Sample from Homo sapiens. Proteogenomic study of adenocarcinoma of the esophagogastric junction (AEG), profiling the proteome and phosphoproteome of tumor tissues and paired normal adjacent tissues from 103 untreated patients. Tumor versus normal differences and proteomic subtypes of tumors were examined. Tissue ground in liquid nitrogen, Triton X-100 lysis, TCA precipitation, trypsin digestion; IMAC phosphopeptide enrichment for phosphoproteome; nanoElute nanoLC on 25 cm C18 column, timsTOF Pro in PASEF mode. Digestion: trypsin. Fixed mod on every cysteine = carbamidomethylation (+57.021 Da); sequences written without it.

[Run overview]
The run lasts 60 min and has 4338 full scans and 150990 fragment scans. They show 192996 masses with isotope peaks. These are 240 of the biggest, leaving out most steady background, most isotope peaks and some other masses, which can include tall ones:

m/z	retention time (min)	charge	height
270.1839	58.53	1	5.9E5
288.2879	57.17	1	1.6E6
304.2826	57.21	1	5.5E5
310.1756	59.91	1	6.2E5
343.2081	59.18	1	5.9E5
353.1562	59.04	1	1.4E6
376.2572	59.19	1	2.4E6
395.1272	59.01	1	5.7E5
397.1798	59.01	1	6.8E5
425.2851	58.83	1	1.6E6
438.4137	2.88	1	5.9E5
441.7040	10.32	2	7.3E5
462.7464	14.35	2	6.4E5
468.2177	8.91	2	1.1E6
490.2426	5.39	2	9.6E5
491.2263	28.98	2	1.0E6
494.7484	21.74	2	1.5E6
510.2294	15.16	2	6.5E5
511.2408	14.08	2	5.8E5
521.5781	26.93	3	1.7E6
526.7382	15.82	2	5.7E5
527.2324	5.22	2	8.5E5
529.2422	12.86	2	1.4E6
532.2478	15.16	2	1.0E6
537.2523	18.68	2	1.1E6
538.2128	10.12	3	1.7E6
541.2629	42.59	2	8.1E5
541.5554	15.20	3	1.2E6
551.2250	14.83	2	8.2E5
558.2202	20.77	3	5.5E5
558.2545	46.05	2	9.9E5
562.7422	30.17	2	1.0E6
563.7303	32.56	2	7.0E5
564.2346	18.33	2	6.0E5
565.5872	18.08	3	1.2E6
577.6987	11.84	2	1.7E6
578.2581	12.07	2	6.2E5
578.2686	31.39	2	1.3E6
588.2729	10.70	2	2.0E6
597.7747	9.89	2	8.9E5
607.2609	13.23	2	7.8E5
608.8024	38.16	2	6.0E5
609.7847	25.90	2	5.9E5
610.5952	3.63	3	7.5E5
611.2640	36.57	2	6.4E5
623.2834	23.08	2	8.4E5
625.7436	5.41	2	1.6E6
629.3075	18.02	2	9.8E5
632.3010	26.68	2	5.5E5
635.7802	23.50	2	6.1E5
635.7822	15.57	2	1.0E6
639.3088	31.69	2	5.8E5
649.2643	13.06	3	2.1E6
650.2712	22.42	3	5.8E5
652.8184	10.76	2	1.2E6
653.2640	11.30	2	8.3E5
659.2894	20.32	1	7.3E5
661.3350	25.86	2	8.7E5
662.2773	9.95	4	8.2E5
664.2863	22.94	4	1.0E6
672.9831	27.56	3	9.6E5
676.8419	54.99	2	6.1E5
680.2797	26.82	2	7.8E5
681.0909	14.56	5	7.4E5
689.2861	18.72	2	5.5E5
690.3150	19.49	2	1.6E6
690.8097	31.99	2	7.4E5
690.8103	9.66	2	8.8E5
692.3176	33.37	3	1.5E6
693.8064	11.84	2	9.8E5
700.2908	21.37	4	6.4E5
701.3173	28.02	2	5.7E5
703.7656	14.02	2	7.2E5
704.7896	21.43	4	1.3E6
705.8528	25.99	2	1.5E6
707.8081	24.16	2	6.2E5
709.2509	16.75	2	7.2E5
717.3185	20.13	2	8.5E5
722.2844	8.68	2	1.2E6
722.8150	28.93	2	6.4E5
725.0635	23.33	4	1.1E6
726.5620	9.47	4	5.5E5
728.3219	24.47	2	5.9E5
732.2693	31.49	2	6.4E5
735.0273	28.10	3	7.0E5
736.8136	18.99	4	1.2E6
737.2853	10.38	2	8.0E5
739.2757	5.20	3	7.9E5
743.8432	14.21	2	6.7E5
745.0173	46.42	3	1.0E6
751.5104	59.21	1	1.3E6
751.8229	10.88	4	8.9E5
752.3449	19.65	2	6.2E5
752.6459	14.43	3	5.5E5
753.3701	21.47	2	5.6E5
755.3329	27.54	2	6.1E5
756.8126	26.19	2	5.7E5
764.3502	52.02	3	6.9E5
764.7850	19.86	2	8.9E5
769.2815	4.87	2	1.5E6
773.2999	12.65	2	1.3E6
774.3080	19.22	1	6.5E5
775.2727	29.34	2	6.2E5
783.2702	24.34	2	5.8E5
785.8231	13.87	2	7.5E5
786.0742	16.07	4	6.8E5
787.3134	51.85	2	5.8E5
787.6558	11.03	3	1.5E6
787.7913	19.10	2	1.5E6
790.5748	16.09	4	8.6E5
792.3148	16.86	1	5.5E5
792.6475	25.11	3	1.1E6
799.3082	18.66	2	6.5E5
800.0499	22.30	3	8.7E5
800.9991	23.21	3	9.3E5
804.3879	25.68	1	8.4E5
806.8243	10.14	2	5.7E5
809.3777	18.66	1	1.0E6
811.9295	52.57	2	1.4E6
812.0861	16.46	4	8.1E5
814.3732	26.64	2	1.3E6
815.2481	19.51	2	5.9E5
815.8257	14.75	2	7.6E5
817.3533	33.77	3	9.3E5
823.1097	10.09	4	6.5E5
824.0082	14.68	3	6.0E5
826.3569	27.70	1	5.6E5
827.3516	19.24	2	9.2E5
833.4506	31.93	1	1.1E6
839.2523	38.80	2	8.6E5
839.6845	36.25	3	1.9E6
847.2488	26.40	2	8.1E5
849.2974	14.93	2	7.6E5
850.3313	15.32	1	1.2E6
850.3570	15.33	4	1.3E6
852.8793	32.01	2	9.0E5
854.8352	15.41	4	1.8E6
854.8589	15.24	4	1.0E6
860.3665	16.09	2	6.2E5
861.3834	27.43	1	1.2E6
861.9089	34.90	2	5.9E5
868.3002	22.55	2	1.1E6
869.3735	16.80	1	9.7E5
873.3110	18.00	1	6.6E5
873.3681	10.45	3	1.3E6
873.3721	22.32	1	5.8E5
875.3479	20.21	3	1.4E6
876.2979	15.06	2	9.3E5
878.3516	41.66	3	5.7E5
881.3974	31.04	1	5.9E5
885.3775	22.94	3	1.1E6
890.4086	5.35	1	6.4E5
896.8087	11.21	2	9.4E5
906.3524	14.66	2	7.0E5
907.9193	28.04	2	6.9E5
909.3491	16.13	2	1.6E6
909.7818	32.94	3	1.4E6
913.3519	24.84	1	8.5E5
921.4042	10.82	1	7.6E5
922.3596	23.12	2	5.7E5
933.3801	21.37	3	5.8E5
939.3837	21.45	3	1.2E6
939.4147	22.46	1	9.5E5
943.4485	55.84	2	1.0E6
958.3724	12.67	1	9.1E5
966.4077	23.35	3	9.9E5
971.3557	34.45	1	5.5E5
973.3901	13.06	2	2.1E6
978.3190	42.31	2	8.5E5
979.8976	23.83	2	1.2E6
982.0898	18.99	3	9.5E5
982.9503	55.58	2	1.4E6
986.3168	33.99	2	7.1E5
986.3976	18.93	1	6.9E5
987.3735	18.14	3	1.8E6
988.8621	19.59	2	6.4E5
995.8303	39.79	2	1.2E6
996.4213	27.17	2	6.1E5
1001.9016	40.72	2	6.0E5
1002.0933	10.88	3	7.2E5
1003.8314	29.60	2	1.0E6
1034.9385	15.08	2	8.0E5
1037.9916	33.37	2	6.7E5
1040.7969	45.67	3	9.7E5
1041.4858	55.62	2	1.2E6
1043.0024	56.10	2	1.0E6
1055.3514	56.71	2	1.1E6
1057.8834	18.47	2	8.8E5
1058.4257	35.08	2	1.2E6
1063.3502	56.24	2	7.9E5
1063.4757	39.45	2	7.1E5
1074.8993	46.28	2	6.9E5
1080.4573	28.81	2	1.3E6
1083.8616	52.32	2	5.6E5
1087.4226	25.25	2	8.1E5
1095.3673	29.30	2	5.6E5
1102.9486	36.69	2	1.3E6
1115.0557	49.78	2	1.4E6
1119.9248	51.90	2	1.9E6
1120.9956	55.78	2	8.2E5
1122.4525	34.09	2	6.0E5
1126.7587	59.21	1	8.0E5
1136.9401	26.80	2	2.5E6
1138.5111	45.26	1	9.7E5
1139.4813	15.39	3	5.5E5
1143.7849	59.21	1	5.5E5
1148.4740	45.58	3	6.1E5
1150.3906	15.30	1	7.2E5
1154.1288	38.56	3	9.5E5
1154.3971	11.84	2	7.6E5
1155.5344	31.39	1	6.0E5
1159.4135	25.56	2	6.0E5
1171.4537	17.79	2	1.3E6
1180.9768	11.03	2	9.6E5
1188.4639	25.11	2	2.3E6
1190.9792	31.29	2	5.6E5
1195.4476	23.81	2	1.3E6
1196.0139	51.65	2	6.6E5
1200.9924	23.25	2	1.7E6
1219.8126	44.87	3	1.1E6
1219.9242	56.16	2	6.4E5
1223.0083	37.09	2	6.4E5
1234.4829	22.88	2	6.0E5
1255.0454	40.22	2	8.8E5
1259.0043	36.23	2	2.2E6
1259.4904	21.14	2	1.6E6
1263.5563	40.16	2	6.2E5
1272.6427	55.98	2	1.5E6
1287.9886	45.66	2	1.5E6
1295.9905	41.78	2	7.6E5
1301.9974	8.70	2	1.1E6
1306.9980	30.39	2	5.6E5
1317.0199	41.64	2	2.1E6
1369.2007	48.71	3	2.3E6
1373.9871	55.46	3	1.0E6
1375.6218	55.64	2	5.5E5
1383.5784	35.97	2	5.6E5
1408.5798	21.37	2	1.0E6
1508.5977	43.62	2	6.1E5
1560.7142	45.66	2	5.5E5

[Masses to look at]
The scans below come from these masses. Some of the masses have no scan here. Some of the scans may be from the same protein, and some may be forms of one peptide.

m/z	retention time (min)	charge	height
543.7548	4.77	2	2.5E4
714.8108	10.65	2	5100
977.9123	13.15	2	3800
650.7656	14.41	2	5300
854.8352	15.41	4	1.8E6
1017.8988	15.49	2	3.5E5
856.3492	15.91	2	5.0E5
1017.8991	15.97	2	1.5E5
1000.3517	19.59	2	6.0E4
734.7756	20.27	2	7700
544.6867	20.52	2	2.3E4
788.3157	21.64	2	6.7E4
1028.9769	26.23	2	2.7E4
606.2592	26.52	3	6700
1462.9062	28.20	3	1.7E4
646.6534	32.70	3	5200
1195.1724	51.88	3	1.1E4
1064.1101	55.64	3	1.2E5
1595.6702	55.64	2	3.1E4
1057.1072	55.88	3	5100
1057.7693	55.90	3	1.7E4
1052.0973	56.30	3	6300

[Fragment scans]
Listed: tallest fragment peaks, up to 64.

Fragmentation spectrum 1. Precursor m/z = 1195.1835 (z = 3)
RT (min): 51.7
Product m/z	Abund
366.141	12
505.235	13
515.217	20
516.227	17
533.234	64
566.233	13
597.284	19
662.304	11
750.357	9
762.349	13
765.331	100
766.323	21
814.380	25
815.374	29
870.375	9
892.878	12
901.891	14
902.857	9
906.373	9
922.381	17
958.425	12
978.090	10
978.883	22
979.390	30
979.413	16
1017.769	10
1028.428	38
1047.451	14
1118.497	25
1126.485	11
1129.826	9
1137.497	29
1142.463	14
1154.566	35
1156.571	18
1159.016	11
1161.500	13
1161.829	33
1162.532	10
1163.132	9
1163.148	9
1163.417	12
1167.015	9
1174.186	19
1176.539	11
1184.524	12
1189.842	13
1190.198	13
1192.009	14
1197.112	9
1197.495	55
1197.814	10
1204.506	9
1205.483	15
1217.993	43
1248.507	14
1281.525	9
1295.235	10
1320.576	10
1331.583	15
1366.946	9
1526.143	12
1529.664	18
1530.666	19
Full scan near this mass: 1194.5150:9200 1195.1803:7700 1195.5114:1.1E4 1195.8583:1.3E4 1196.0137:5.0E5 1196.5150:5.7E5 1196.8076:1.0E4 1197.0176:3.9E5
Ions assigned: y(6) at 814.380, b(4) at 566.233, b(6) at 762.349, b(15) 2+ at 892.878, b(17) 2+ at 978.883, b(18) 2+ at 1028.428, b(20) 2+ at 1126.485, precursor-H3PO4 3+ at 1162.532, b(17) 2+ M+1 at 979.390
Assignment: LERS(+79.97)PVDESGDEVQYGDVPVENGM(+15.99)APFFEM(+15.99)K
Confidence: low
Competing matches: LERSPVDES(+79.97)GDEVQYGDVPVENGM(+15.99)APFFEM(+15.99)K (very low)
From: Palladin (PALLD, Q8WX93), if the peptide is right

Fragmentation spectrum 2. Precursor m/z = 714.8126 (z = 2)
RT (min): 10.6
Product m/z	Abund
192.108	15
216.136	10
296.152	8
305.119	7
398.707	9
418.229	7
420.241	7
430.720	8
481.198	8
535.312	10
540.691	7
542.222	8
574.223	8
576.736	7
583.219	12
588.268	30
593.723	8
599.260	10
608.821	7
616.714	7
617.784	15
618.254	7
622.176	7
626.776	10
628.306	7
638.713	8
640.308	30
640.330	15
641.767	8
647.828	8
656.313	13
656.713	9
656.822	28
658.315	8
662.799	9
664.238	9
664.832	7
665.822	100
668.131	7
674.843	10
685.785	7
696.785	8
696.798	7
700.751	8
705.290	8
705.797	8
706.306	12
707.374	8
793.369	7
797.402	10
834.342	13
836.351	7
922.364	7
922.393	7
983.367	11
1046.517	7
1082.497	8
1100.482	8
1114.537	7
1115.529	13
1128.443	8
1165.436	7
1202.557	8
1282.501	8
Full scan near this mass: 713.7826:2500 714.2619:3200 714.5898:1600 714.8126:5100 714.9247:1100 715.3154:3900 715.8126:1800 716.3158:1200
Ions assigned: y(5) at 535.312, y(8) 2+ at 398.707, y(10) at 1046.517, b(2) at 216.136, b(12) 2+ at 641.767, y(11)-H3PO4 at 1115.529, y(12)-H3PO4 at 1202.557, b(11)-H2O at 1165.436, b(11)-H2O 2+ at 583.219, precursor-H3PO4 2+ at 665.822, precursor-NH3 2+ at 706.306
Assignment: KSS(+79.97)SYSSSSTTVK
Confidence: very low
Competing matches: KSSSYSS(+79.97)SSTTVK (very low); KSSSYSSS(+79.97)STTVK (very low); KSSS(+79.97)YSSSSTTVK (very low)
From: Proteinase-activated receptor 2 (F2RL1, P55085)

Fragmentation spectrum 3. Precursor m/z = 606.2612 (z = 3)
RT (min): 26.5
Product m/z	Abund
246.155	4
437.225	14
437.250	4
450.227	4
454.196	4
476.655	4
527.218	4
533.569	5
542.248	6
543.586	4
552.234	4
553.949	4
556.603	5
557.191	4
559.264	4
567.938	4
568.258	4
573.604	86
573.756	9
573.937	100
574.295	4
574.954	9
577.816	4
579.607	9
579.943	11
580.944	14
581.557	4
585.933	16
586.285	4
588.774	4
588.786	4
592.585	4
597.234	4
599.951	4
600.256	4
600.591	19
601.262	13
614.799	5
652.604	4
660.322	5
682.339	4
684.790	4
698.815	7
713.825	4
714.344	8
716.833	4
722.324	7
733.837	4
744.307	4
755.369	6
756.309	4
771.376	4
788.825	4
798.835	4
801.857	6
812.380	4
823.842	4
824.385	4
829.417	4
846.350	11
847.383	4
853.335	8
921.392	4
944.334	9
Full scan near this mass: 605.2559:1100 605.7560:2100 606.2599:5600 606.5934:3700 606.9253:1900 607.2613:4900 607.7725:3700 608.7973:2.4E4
Ions assigned: y(5) at 660.322, y(7) 2+ at 437.225, y(10) 2+ at 588.786, b(8) at 944.334, b(13) 2+ at 756.309, b(8)-H3PO4 at 846.350, precursor-H3PO4 3+ at 573.604, precursor-H2O 3+ at 600.256, precursor-NH3 3+ at 600.591, precursor-H3PO4 3+ M+1 at 573.937
Assignment: TRTDS(+79.97)TSDGRPAWMR
Confidence: low
Competing matches: TRT(+79.97)DSTSDGRPAWMR (very low); T(+79.97)RTDSTSDGRPAWMR (very low)
From: Cytoplasmic dynein 1 heavy chain 1 (DYNC1H1, Q14204)

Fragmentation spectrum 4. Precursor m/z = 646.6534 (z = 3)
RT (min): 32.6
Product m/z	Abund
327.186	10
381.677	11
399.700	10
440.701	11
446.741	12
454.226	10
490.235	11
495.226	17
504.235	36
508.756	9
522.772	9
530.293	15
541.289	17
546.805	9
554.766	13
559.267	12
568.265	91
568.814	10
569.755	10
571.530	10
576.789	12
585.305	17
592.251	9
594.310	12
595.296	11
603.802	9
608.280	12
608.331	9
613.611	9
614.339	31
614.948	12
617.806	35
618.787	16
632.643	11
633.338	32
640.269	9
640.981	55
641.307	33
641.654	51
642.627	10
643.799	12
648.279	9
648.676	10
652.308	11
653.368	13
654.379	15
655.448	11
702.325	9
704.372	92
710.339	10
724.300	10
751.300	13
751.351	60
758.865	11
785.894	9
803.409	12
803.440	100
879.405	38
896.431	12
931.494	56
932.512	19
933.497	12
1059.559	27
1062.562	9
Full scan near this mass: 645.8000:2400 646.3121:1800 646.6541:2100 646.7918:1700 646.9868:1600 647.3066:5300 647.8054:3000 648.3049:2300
Ions assigned: y(5) at 633.338, y(6) at 704.372, y(7) at 803.440, y(8) at 931.494, y(9) at 1059.559, y(10) 2+ at 594.310, b(6) at 751.351, b(7) at 879.405, b(8) 2+ at 504.235, b(9) 2+ at 568.265, b(10) 2+ at 617.806, b(12) 2+ at 710.339, b(15) 2+ at 896.431, b(6)-H3PO4 at 653.368, b(6)-H3PO4 2+ at 327.186, b(8)-H2O 2+ at 495.226, b(9)-H2O 2+ at 559.267, b(10)-H3PO4 2+ at 568.814, precursor-NH3 3+ at 640.981
Assignment: RKDS(+79.97)AIQQQVANLQMK
Confidence: very high
Competing matches: none found
From: Cytoplasmic dynein 1 heavy chain 1 (DYNC1H1, Q14204)

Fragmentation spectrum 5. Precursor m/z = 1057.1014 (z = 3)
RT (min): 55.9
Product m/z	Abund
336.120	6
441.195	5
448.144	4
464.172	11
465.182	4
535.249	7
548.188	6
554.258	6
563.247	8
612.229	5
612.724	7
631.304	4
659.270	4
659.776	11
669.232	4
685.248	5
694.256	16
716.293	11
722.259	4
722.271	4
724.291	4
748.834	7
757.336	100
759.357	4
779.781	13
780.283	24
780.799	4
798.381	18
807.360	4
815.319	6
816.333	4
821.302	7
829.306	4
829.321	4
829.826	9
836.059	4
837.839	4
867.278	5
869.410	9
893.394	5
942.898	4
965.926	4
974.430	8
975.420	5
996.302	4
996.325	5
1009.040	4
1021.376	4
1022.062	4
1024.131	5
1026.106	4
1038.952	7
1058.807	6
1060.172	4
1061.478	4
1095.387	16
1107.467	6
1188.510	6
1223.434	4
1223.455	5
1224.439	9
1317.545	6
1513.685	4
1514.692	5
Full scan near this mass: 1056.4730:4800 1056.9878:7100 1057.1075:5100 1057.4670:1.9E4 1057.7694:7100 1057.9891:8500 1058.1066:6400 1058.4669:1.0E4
Ions assigned: y(4) at 554.258, y(6) at 798.381, y(7) at 869.410, b(8) at 867.278, b(9) at 996.325, b(10) at 1095.387, b(11) at 1223.455
Assignment: S(+79.97)PVDESGDEVQYGDVPVENGM(+15.99)APFFEMK
Confidence: moderate
Competing matches: SPVDES(+79.97)GDEVQYGDVPVENGM(+15.99)APFFEMK (very low)
From: Palladin (PALLD, Q8WX93)

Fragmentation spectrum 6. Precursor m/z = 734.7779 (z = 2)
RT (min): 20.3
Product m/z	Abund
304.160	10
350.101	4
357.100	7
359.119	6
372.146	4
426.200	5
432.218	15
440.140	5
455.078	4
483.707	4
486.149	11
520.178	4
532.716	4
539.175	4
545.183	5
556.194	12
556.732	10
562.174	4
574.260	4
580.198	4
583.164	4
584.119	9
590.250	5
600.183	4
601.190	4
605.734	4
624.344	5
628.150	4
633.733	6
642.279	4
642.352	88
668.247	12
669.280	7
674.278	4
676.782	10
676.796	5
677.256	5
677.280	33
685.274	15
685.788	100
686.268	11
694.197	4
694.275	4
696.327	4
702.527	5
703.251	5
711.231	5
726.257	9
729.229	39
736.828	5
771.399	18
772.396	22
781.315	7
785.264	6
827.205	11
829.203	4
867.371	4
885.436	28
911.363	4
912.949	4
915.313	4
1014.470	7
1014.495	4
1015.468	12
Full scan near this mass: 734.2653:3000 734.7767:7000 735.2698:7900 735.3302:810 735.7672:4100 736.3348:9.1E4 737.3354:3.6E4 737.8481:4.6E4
Ions assigned: y(2) at 304.160, y(3) at 432.218, y(5) at 642.352, y(6) at 771.399, y(7) at 885.436, y(8) at 1014.470, y(11) 2+ at 677.256, b(4) at 455.078, b(5) at 584.119, b(7) at 827.205, y(5)-H2O at 624.344, b(4)-H3PO4 at 357.100, b(5)-H3PO4 at 486.149, b(6)-H3PO4 at 600.183, b(7)-H3PO4 at 729.229, precursor-H3PO4 2+ at 685.788, precursor-NH3 2+ at 726.257, internal DEN at 359.119
Assignment: DS(+79.97)GDENEPIQER
Confidence: very high
Competing matches: none found
From: Palladin (PALLD, Q8WX93)

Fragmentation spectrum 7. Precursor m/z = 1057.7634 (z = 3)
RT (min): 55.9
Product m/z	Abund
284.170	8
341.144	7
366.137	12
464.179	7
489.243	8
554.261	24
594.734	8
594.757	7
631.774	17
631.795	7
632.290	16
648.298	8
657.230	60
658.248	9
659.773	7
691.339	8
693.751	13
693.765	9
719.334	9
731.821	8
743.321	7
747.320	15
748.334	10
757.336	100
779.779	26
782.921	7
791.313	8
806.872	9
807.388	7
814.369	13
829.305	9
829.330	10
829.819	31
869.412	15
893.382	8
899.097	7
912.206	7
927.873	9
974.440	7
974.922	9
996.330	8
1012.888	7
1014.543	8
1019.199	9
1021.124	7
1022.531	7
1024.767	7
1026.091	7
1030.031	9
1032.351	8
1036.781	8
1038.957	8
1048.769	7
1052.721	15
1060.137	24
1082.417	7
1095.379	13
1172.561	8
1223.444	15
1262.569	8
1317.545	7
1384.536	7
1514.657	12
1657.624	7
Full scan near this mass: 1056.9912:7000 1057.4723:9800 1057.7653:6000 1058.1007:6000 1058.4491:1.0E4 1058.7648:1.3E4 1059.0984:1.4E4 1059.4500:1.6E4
Ions assigned: y(4) at 554.261, y(7) at 869.412, y(10) 2+ at 594.757, y(11) at 1317.545, y(13) 2+ at 757.336, y(14) 2+ at 806.872, y(17) 2+ at 974.440, b(9) at 996.330, b(10) at 1095.379, b(11) at 1223.444, b(15) at 1657.624, y(13)-H2O 2+ at 748.334, precursor-H3PO4 3+ at 1024.767, internal QYGD at 464.179
Assignment: S(+79.97)PVDESGDEVQYGDVPVEN(+0.98)GM(+15.99)APFFEMK as its M+1 isotope
Confidence: low
Competing matches: none found
From: Palladin (PALLD, Q8WX93), if the peptide is right

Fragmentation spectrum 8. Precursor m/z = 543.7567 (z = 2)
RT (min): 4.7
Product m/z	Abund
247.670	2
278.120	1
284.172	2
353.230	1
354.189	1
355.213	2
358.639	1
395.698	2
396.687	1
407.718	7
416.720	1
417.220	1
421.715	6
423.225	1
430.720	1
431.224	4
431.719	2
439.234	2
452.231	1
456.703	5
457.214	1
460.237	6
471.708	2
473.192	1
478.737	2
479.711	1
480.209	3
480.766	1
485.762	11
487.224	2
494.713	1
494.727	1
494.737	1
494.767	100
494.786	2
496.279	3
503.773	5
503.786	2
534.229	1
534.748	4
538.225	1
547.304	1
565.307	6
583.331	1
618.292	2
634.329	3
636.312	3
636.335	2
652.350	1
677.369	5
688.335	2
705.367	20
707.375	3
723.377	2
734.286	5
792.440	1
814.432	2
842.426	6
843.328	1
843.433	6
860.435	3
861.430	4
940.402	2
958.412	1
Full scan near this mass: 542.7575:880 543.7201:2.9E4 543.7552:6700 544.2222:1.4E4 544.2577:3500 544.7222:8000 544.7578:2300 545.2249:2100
Ions assigned: y(2) at 284.172, y(3) at 355.213, y(6) at 734.286, b(3) at 353.230, b(5) at 565.307, b(8) at 940.402, y(6)-H3PO4 at 636.312, y(6)-H2O 2+ at 358.639, b(5)-H2O at 547.304, b(6)-H3PO4 at 634.329, b(7)-H3PO4 at 705.367, b(8)-H3PO4 at 842.426, b(8)-H3PO4 2+ at 421.715, precursor-H3PO4 2+ at 494.767, precursor-H2O 2+ at 534.748, b(8)-H3PO4 M+1 at 843.433
Assignment: PVRPDS(+79.97)AHK
Confidence: very high
Competing matches: none found
From: Palladin (PALLD, Q8WX93)

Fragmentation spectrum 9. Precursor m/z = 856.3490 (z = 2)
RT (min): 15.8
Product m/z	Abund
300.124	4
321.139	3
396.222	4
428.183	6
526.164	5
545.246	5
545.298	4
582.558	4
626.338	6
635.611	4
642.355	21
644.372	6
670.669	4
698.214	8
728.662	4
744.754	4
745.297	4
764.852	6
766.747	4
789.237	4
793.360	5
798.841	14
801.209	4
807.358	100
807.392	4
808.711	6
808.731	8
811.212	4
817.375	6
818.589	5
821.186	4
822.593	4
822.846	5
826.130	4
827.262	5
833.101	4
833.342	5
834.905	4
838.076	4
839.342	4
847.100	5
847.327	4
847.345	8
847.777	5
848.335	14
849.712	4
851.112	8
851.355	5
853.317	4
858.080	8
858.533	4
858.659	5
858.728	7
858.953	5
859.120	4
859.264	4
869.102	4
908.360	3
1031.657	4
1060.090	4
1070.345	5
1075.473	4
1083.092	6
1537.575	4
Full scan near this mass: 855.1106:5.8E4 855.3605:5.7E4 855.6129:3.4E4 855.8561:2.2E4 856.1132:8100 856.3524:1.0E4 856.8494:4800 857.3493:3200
Against scan 6, this peptide measures about 243.14 Da heavier. Shared peaks include scan 6's y(5). Moved by the same mass: scan 6's b(4) to 698.214 (b(6) here), b(5) to 827.262 (b(7) here), b(7) to 1070.345 (b(9) here).
Ions assigned: y(4) at 545.298, y(5) at 642.355, b(4) at 526.164, b(6) at 698.214, b(7) at 827.262, b(9) at 1070.345, b(13) at 1537.575, b(4)-H3PO4 at 428.183, precursor-H3PO4 2+ at 807.358, precursor-H2O 2+ at 847.345
Assignment: SRDS(+79.97)GDENEPIQER
Confidence: moderate
Competing matches: S(+79.97)RDSGDENEPIQER (very low)
From: Palladin (PALLD, Q8WX93)

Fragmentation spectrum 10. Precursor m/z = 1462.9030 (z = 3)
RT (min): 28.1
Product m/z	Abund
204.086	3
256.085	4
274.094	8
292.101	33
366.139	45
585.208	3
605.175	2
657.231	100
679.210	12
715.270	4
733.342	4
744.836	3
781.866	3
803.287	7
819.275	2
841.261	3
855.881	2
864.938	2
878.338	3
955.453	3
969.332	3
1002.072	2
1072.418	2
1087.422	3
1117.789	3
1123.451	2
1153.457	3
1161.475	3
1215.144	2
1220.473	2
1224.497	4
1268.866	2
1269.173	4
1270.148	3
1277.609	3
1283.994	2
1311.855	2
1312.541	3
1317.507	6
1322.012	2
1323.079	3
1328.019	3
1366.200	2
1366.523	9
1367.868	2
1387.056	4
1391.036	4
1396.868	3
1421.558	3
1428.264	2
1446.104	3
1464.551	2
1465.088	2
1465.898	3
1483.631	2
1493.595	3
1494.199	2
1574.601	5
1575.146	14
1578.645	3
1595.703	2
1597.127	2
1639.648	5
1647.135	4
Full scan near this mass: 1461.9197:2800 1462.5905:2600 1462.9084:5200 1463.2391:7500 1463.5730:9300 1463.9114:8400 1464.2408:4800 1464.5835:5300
Ions assigned: no ion series assigned
Assignment: unassigned

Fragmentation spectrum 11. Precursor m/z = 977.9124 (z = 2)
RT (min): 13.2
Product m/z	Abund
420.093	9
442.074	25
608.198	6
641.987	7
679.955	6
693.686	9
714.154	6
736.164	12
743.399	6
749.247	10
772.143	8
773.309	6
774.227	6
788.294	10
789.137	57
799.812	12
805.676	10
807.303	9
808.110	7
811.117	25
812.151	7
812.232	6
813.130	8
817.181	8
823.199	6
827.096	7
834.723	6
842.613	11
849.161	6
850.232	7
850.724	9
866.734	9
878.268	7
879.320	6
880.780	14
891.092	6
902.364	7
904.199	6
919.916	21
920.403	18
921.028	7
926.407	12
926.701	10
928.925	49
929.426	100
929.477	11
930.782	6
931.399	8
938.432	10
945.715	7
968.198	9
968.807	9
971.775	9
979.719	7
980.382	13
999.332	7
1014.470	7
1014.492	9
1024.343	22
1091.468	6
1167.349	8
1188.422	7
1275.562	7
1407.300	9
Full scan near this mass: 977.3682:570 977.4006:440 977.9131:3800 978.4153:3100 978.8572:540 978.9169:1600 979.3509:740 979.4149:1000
Ions assigned: y(8) at 1014.492, precursor-H3PO4 2+ at 928.925, precursor-H3PO4 2+ M+1 at 929.426
Assignment: SRSRDS(+79.97)GDENEPIQER
Confidence: very low
Competing matches: SRS(+79.97)RDSGDENEPIQER (very low); S(+79.97)RSRDSGDENEPIQER (very low)
From: Palladin (PALLD, Q8WX93), if the peptide is right

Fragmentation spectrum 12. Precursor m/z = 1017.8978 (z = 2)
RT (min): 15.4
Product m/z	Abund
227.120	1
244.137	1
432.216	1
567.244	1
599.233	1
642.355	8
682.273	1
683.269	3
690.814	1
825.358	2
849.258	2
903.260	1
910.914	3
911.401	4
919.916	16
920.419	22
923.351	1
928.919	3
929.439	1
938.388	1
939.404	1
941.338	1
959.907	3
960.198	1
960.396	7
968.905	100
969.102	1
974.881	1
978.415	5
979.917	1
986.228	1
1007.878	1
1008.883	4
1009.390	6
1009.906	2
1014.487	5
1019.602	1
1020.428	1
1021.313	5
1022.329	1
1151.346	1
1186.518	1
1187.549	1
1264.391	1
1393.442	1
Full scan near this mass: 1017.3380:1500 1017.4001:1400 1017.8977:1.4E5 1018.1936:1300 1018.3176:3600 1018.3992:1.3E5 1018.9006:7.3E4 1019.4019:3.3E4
Relative to scan 6, the neutral mass is about 566.24 Da heavier. Shared peaks include that scan's y(3), y(5) and y(8). Moved by the same mass: scan 6's b(4) to 1021.313 (b(8) here), b(7) to 1393.442 (b(11) here).
Ions assigned: y(3) at 432.216, y(5) at 642.355, y(8) at 1014.487, y(10) at 1186.518, b(2) at 244.137, b(4) at 567.244, b(5) at 682.273, b(6) at 849.258, b(8) at 1021.313, b(10) at 1264.391, b(11) at 1393.442, b(8)-H3PO4 at 923.351, precursor-H3PO4 2+ at 968.905, precursor-H2O 2+ at 1008.883, precursor-NH3 2+ at 1009.390
Assignment: SRS(+79.97)RDS(+79.97)GDENEPIQER
Confidence: moderate
Competing matches: S(+79.97)RSRDS(+79.97)GDENEPIQER (very low)
From: Palladin (PALLD, Q8WX93)

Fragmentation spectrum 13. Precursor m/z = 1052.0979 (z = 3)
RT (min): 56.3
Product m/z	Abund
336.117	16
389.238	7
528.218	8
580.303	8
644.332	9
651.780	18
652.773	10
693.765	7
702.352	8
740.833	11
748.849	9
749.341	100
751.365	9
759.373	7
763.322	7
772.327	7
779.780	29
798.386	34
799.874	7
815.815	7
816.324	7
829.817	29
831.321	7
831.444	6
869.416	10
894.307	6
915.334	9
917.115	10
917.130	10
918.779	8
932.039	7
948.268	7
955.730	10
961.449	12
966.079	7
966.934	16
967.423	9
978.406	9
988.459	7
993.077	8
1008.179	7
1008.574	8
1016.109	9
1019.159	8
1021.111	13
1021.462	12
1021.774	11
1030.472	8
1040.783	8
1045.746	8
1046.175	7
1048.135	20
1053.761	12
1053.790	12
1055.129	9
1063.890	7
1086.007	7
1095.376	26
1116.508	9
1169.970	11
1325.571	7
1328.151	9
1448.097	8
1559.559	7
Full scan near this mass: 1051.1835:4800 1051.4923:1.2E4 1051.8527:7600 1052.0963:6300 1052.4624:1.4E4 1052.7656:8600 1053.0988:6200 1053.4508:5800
Ions assigned: y(6) at 798.386, y(7) at 869.416, y(13) 2+ at 749.341, y(18) 2+ at 1030.472, b(10) at 1095.376, y(13)-NH3 2+ at 740.833, y(18)-H2O 2+ at 1021.462, internal YGD at 336.117
Assignment: S(+79.97)PVDESGDEVQYGDVPVEN(+0.98)GMAPFFEMK
Confidence: low
Competing matches: none found
From: Palladin (PALLD, Q8WX93), if the peptide is right

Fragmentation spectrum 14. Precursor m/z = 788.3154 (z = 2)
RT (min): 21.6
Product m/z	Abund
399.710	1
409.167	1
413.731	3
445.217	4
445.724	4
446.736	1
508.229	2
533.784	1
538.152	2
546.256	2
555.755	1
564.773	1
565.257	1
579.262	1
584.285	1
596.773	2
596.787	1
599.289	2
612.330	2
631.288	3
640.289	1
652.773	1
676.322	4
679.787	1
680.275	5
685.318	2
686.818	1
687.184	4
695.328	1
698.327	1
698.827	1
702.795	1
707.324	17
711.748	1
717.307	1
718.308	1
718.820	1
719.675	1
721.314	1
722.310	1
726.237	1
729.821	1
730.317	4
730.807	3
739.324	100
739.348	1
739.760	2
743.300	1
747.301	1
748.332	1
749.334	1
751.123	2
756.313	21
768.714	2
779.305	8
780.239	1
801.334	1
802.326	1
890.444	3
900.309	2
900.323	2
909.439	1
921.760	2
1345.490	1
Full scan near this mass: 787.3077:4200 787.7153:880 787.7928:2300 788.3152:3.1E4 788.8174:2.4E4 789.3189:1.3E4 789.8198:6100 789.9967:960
Ions assigned: y(3) at 508.229, y(4) at 579.262, y(5) at 676.322, y(9) 2+ at 546.256, y(10) 2+ at 596.787, y(11) 2+ at 680.275, b(6) at 687.184, b(8) at 900.309, y(11)-H3PO4 2+ at 631.288, b(8)-H3PO4 at 802.326, precursor-H3PO4 2+ at 739.324, precursor-CH4SO 2+ at 756.313, precursor-H2O 2+ at 779.305
Assignment: TDS(+79.97)TSDGRPAWM(+15.99)R
Confidence: high
Competing matches: none found
From: Cytoplasmic dynein 1 heavy chain 1 (DYNC1H1, Q14204)

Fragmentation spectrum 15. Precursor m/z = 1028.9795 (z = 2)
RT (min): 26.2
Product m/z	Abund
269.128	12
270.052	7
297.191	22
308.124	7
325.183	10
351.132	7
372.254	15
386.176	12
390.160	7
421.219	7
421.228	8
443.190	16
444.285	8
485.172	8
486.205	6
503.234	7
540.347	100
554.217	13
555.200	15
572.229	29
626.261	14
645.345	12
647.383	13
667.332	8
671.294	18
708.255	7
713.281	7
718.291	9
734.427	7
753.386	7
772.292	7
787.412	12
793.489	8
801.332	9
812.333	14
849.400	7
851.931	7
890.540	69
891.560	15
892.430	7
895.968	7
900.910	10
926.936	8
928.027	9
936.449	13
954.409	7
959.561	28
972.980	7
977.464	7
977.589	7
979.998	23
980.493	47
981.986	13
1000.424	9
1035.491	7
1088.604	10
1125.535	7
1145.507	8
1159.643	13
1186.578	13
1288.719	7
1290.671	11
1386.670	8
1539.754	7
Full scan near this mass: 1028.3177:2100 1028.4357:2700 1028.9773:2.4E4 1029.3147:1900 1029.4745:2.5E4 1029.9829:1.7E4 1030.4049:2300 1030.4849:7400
Ions assigned: y(3) at 372.254, y(5) at 540.347, y(8) at 793.489, y(9) at 890.540, y(11) at 1186.578, y(13) at 1386.670, b(5) at 443.190, b(6) at 572.229, b(7) at 671.294, b(10) at 1000.424, y(10)-H3PO4 at 959.561, y(11)-H3PO4 at 1088.604, y(12)-H3PO4 at 1159.643, y(16)-H3PO4 2+ at 787.412, y(18)-H2O 2+ at 926.936, b(6)-H2O at 554.217, b(6)-NH3 at 555.200, precursor-H3PO4 2+ at 979.998, internal PAK at 297.191, precursor-H3PO4 2+ M+1 at 980.493
Assignment: DAAQGEVEAES(+79.97)PGPVPAKPK
Confidence: very high
Competing matches: none found
From: Isoform 2 of Dedicator of cytokinesis protein 9 (DOCK9, Q9BZ29-5) (or a close relative)

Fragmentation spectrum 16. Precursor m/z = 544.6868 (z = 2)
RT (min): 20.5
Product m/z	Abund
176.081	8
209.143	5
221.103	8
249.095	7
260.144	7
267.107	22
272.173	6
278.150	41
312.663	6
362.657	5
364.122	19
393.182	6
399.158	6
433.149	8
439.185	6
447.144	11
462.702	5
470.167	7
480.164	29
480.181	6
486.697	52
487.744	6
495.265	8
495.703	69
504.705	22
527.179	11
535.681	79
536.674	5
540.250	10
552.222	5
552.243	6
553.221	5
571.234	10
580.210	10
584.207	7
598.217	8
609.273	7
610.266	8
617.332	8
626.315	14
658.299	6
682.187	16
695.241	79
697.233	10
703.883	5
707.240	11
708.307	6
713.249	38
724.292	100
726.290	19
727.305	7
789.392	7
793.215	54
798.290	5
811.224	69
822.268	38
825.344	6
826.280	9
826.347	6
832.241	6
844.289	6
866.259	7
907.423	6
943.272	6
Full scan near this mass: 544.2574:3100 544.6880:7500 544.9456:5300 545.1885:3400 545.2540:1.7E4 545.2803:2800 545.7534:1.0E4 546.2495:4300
Ions assigned: y(2) at 278.150, y(3) at 393.182, y(4) at 540.250, y(5) at 707.240, y(6) at 822.268, y(7) 2+ at 480.164, b(2) at 267.107, b(6) at 811.224, y(5)-H3PO4 at 609.273, y(6)-H3PO4 at 724.292, y(6)-H3PO4 2+ at 362.657, b(2)-H2O at 249.095, b(3)-H2O at 364.122, b(5)-H3PO4 at 598.217, b(6)-H3PO4 at 713.249, b(6)-H2O at 793.215, b(7)-H3PO4 at 844.289, precursor-H3PO4 2+ at 495.703, precursor-H2O 2+ at 535.681
Assignment: EHDS(+79.97)FDMK
Confidence: very high
Competing matches: none found
From: tRNA (32-2'-O)-methyltransferase regulator THADA (THADA, Q6YHU6)

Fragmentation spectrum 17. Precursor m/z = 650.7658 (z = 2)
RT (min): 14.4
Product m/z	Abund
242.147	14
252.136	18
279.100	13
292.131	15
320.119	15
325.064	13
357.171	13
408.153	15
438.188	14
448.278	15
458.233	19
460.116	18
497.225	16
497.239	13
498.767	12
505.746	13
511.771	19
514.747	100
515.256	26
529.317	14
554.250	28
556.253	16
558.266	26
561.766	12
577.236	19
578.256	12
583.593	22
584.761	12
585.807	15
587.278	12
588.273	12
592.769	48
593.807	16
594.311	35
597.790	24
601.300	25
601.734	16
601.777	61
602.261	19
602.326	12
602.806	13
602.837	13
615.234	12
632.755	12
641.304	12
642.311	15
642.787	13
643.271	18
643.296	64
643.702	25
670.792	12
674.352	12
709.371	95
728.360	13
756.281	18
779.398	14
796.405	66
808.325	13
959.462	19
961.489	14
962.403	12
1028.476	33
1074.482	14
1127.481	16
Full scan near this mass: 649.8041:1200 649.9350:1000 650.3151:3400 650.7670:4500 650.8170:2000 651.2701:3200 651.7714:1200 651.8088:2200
Ions assigned: y(4) at 448.278, y(7) at 709.371, y(8) at 796.405, y(9) at 959.462, y(10)-H3PO4 at 1028.476, y(10)-H3PO4 2+ at 514.747, y(11)-H3PO4 2+ at 558.266, precursor-H3PO4 2+ at 601.777
Assignment: SSS(+79.97)YSSSSTTVK
Confidence: high
Competing matches: SS(+79.97)SYSSSSTTVK (very low); S(+79.97)SSYSSSSTTVK (very low)
From: Proteinase-activated receptor 2 (F2RL1, P55085)

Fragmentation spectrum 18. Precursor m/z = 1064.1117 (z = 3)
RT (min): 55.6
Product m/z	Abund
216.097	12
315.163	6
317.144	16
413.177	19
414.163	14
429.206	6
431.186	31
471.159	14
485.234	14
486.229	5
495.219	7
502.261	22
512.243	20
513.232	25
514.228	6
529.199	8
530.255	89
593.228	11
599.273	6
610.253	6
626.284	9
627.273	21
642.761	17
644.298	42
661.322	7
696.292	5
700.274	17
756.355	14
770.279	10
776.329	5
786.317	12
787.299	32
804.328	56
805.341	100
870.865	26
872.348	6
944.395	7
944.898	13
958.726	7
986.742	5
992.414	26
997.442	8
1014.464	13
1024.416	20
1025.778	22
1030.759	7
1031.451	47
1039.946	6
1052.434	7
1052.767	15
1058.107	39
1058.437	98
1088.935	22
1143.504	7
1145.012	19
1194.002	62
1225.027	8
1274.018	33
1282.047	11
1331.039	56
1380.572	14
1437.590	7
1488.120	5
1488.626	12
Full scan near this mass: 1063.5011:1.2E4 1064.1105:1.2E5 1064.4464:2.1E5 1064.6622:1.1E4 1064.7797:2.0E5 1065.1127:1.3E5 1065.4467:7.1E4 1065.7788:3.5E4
Ions assigned: y(3) at 471.159, y(8) 2+ at 529.199, y(9) 2+ at 593.228, y(10) 2+ at 642.761, y(11) 2+ at 700.274, y(13) 2+ at 805.341, y(14) 2+ at 870.865, y(15) 2+ at 944.395, y(16) 2+ at 1024.416, y(17) 2+ at 1088.935, y(19) 2+ at 1194.002, y(20) 2+ at 1274.018, y(21) 2+ at 1331.039, y(22) 2+ at 1380.572, y(23) 2+ at 1437.590, y(23) 3+ at 958.726, y(24) 2+ at 1488.120, y(24) 3+ at 992.414, b(2) at 216.097, b(3) at 317.144, b(4) at 431.186, b(5) at 530.255, b(6) at 644.298, b(7) at 804.328, b(9) at 1014.464, b(10) at 1143.504, y(13)-H3PO4 2+ at 756.355, y(17)-H3PO4 2+ at 1039.946, y(19)-H3PO4 2+ at 1145.012, y(20)-H3PO4 2+ at 1225.027, y(21)-H3PO4 2+ at 1282.047, b(4)-H2O at 413.177, b(4)-NH3 at 414.163, b(5)-H2O at 512.243, b(5)-NH3 at 513.232, b(6)-H2O at 626.284, b(6)-NH3 at 627.273, b(7)-H2O at 786.317, b(7)-NH3 at 787.299, b(9)-NH3 at 997.442, a(5) at 502.261, a(7) at 776.329, precursor-H3PO4 3+ at 1031.451, precursor-H2O 3+ at 1058.107, precursor-NH3 3+ at 1058.437, internal TNV at 315.163, internal NTNV at 429.206, y(15) 2+ M+1 at 944.898, y(24) 2+ M+1 at 1488.626
Assignment: TNTNVNCPIECFMPLDVQADREDS(+79.97)RE
Confidence: very high
Competing matches: none found
From: Fibronectin (FN1, P02751)

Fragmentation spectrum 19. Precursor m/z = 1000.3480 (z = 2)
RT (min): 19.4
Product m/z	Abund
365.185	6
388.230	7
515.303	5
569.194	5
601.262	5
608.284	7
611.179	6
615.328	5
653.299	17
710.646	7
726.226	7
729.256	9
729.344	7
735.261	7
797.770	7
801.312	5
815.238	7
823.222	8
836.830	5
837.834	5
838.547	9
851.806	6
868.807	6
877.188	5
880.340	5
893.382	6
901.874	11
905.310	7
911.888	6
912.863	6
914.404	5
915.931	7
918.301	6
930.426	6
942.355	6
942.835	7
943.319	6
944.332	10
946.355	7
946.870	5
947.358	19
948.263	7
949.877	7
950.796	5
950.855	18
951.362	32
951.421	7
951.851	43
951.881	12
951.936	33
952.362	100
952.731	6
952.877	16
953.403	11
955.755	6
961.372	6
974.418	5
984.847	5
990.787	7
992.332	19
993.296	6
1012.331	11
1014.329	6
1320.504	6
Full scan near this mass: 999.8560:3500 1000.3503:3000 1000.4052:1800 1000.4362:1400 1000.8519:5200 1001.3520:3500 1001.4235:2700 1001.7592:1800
Ions assigned: no ion series assigned
Assignment: unidentified

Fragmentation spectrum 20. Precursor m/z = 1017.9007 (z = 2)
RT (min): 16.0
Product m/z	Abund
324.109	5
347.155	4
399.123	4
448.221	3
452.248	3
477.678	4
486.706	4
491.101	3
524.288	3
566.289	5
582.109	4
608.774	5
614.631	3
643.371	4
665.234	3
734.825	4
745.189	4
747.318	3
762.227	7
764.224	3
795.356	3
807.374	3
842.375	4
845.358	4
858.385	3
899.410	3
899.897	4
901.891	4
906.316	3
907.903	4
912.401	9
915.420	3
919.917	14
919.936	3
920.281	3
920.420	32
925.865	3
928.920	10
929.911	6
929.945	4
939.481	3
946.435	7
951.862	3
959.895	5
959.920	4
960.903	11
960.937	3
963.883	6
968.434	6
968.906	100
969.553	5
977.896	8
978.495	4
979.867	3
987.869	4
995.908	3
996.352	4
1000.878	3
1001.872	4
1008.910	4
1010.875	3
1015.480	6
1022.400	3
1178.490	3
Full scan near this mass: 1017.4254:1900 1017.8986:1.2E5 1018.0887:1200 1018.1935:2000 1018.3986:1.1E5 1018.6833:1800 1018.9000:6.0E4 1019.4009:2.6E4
Ions assigned: b(2) at 324.109, y(14)-H3PO4 2+ at 807.374, b(5)-NH3 at 665.234, precursor-H3PO4 2+ at 968.906, precursor-H2O 2+ at 1008.910
Assignment: S(+79.97)RSRDS(+79.97)GDENEPIQER
Confidence: very low
Competing matches: S(+79.97)RS(+79.97)RDSGDENEPIQER (very low); SRS(+79.97)RDS(+79.97)GDENEPIQER (very low)
From: Palladin (PALLD, Q8WX93), if the peptide is right

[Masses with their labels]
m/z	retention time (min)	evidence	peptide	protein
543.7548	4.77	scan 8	PVRPDS(+79.97)AHK	PALLD
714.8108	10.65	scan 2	KSS(+79.97)SYSSSSTTVK (site uncertain)	F2RL1
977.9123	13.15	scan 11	SRSRDS(+79.97)GDENEPIQER (only a guess)	PALLD, if the peptide is right
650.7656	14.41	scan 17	SSS(+79.97)YSSSSTTVK (site uncertain)	F2RL1
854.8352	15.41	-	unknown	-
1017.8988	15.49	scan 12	SRS(+79.97)RDS(+79.97)GDENEPIQER (site uncertain)	PALLD
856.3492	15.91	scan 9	SRDS(+79.97)GDENEPIQER (site uncertain)	PALLD
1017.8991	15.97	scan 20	S(+79.97)RSRDS(+79.97)GDENEPIQER (only a guess)	PALLD, if the peptide is right
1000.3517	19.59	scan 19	unknown	-
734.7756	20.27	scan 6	DS(+79.97)GDENEPIQER	PALLD
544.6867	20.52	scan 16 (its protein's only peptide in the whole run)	EHDS(+79.97)FDMK	THADA (rests on one peptide)
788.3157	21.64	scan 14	TDS(+79.97)TSDGRPAWM(+15.99)R	DYNC1H1
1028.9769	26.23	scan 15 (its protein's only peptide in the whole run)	DAAQGEVEAES(+79.97)PGPVPAKPK	DOCK9 (or a close relative) (rests on one peptide)
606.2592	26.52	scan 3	TRTDS(+79.97)TSDGRPAWMR (site uncertain)	DYNC1H1
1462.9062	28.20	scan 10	unknown	-
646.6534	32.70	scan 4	RKDS(+79.97)AIQQQVANLQMK	DYNC1H1
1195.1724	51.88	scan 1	LERS(+79.97)PVDESGDEVQYGDVPVENGM(+15.99)APFFEM(+15.99)K (only a guess)	PALLD, if the peptide is right
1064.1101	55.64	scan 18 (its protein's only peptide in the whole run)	TNTNVNCPIECFMPLDVQADREDS(+79.97)RE	FN1 (rests on one peptide)
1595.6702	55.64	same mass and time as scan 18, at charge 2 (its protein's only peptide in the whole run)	TNTNVNCPIECFMPLDVQADREDS(+79.97)RE	FN1 (rests on one peptide)
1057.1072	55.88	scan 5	S(+79.97)PVDESGDEVQYGDVPVENGM(+15.99)APFFEMK (site uncertain)	PALLD
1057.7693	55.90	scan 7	S(+79.97)PVDESGDEVQYGDVPVEN(+0.98)GM(+15.99)APFFEMK as its M+1 isotope (uncertain)	PALLD, if the peptide is right
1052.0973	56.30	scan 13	S(+79.97)PVDESGDEVQYGDVPVEN(+0.98)GMAPFFEMK (uncertain)	PALLD, if the peptide is right

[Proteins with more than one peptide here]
- Scans 2 and 17: 2 peptides of Proteinase-activated receptor 2 (F2RL1, P55085). These scans cover residues 382-394 of its 397 residues.
- Scans 3, 4 and 14: 3 peptides of Cytoplasmic dynein 1 heavy chain 1 (DYNC1H1, Q14204). These scans cover residues 1227-1242 and 4364-4378 of its 4646 residues.
- Scans 5, 6, 8, 9 and 12: 5 peptides of Palladin (PALLD, Q8WX93). These scans cover residues 979-1006, 1116-1131 and 1174-1182 of its 1383 residues. Scans 1, 7, 11, 13 and 20 may belong here too.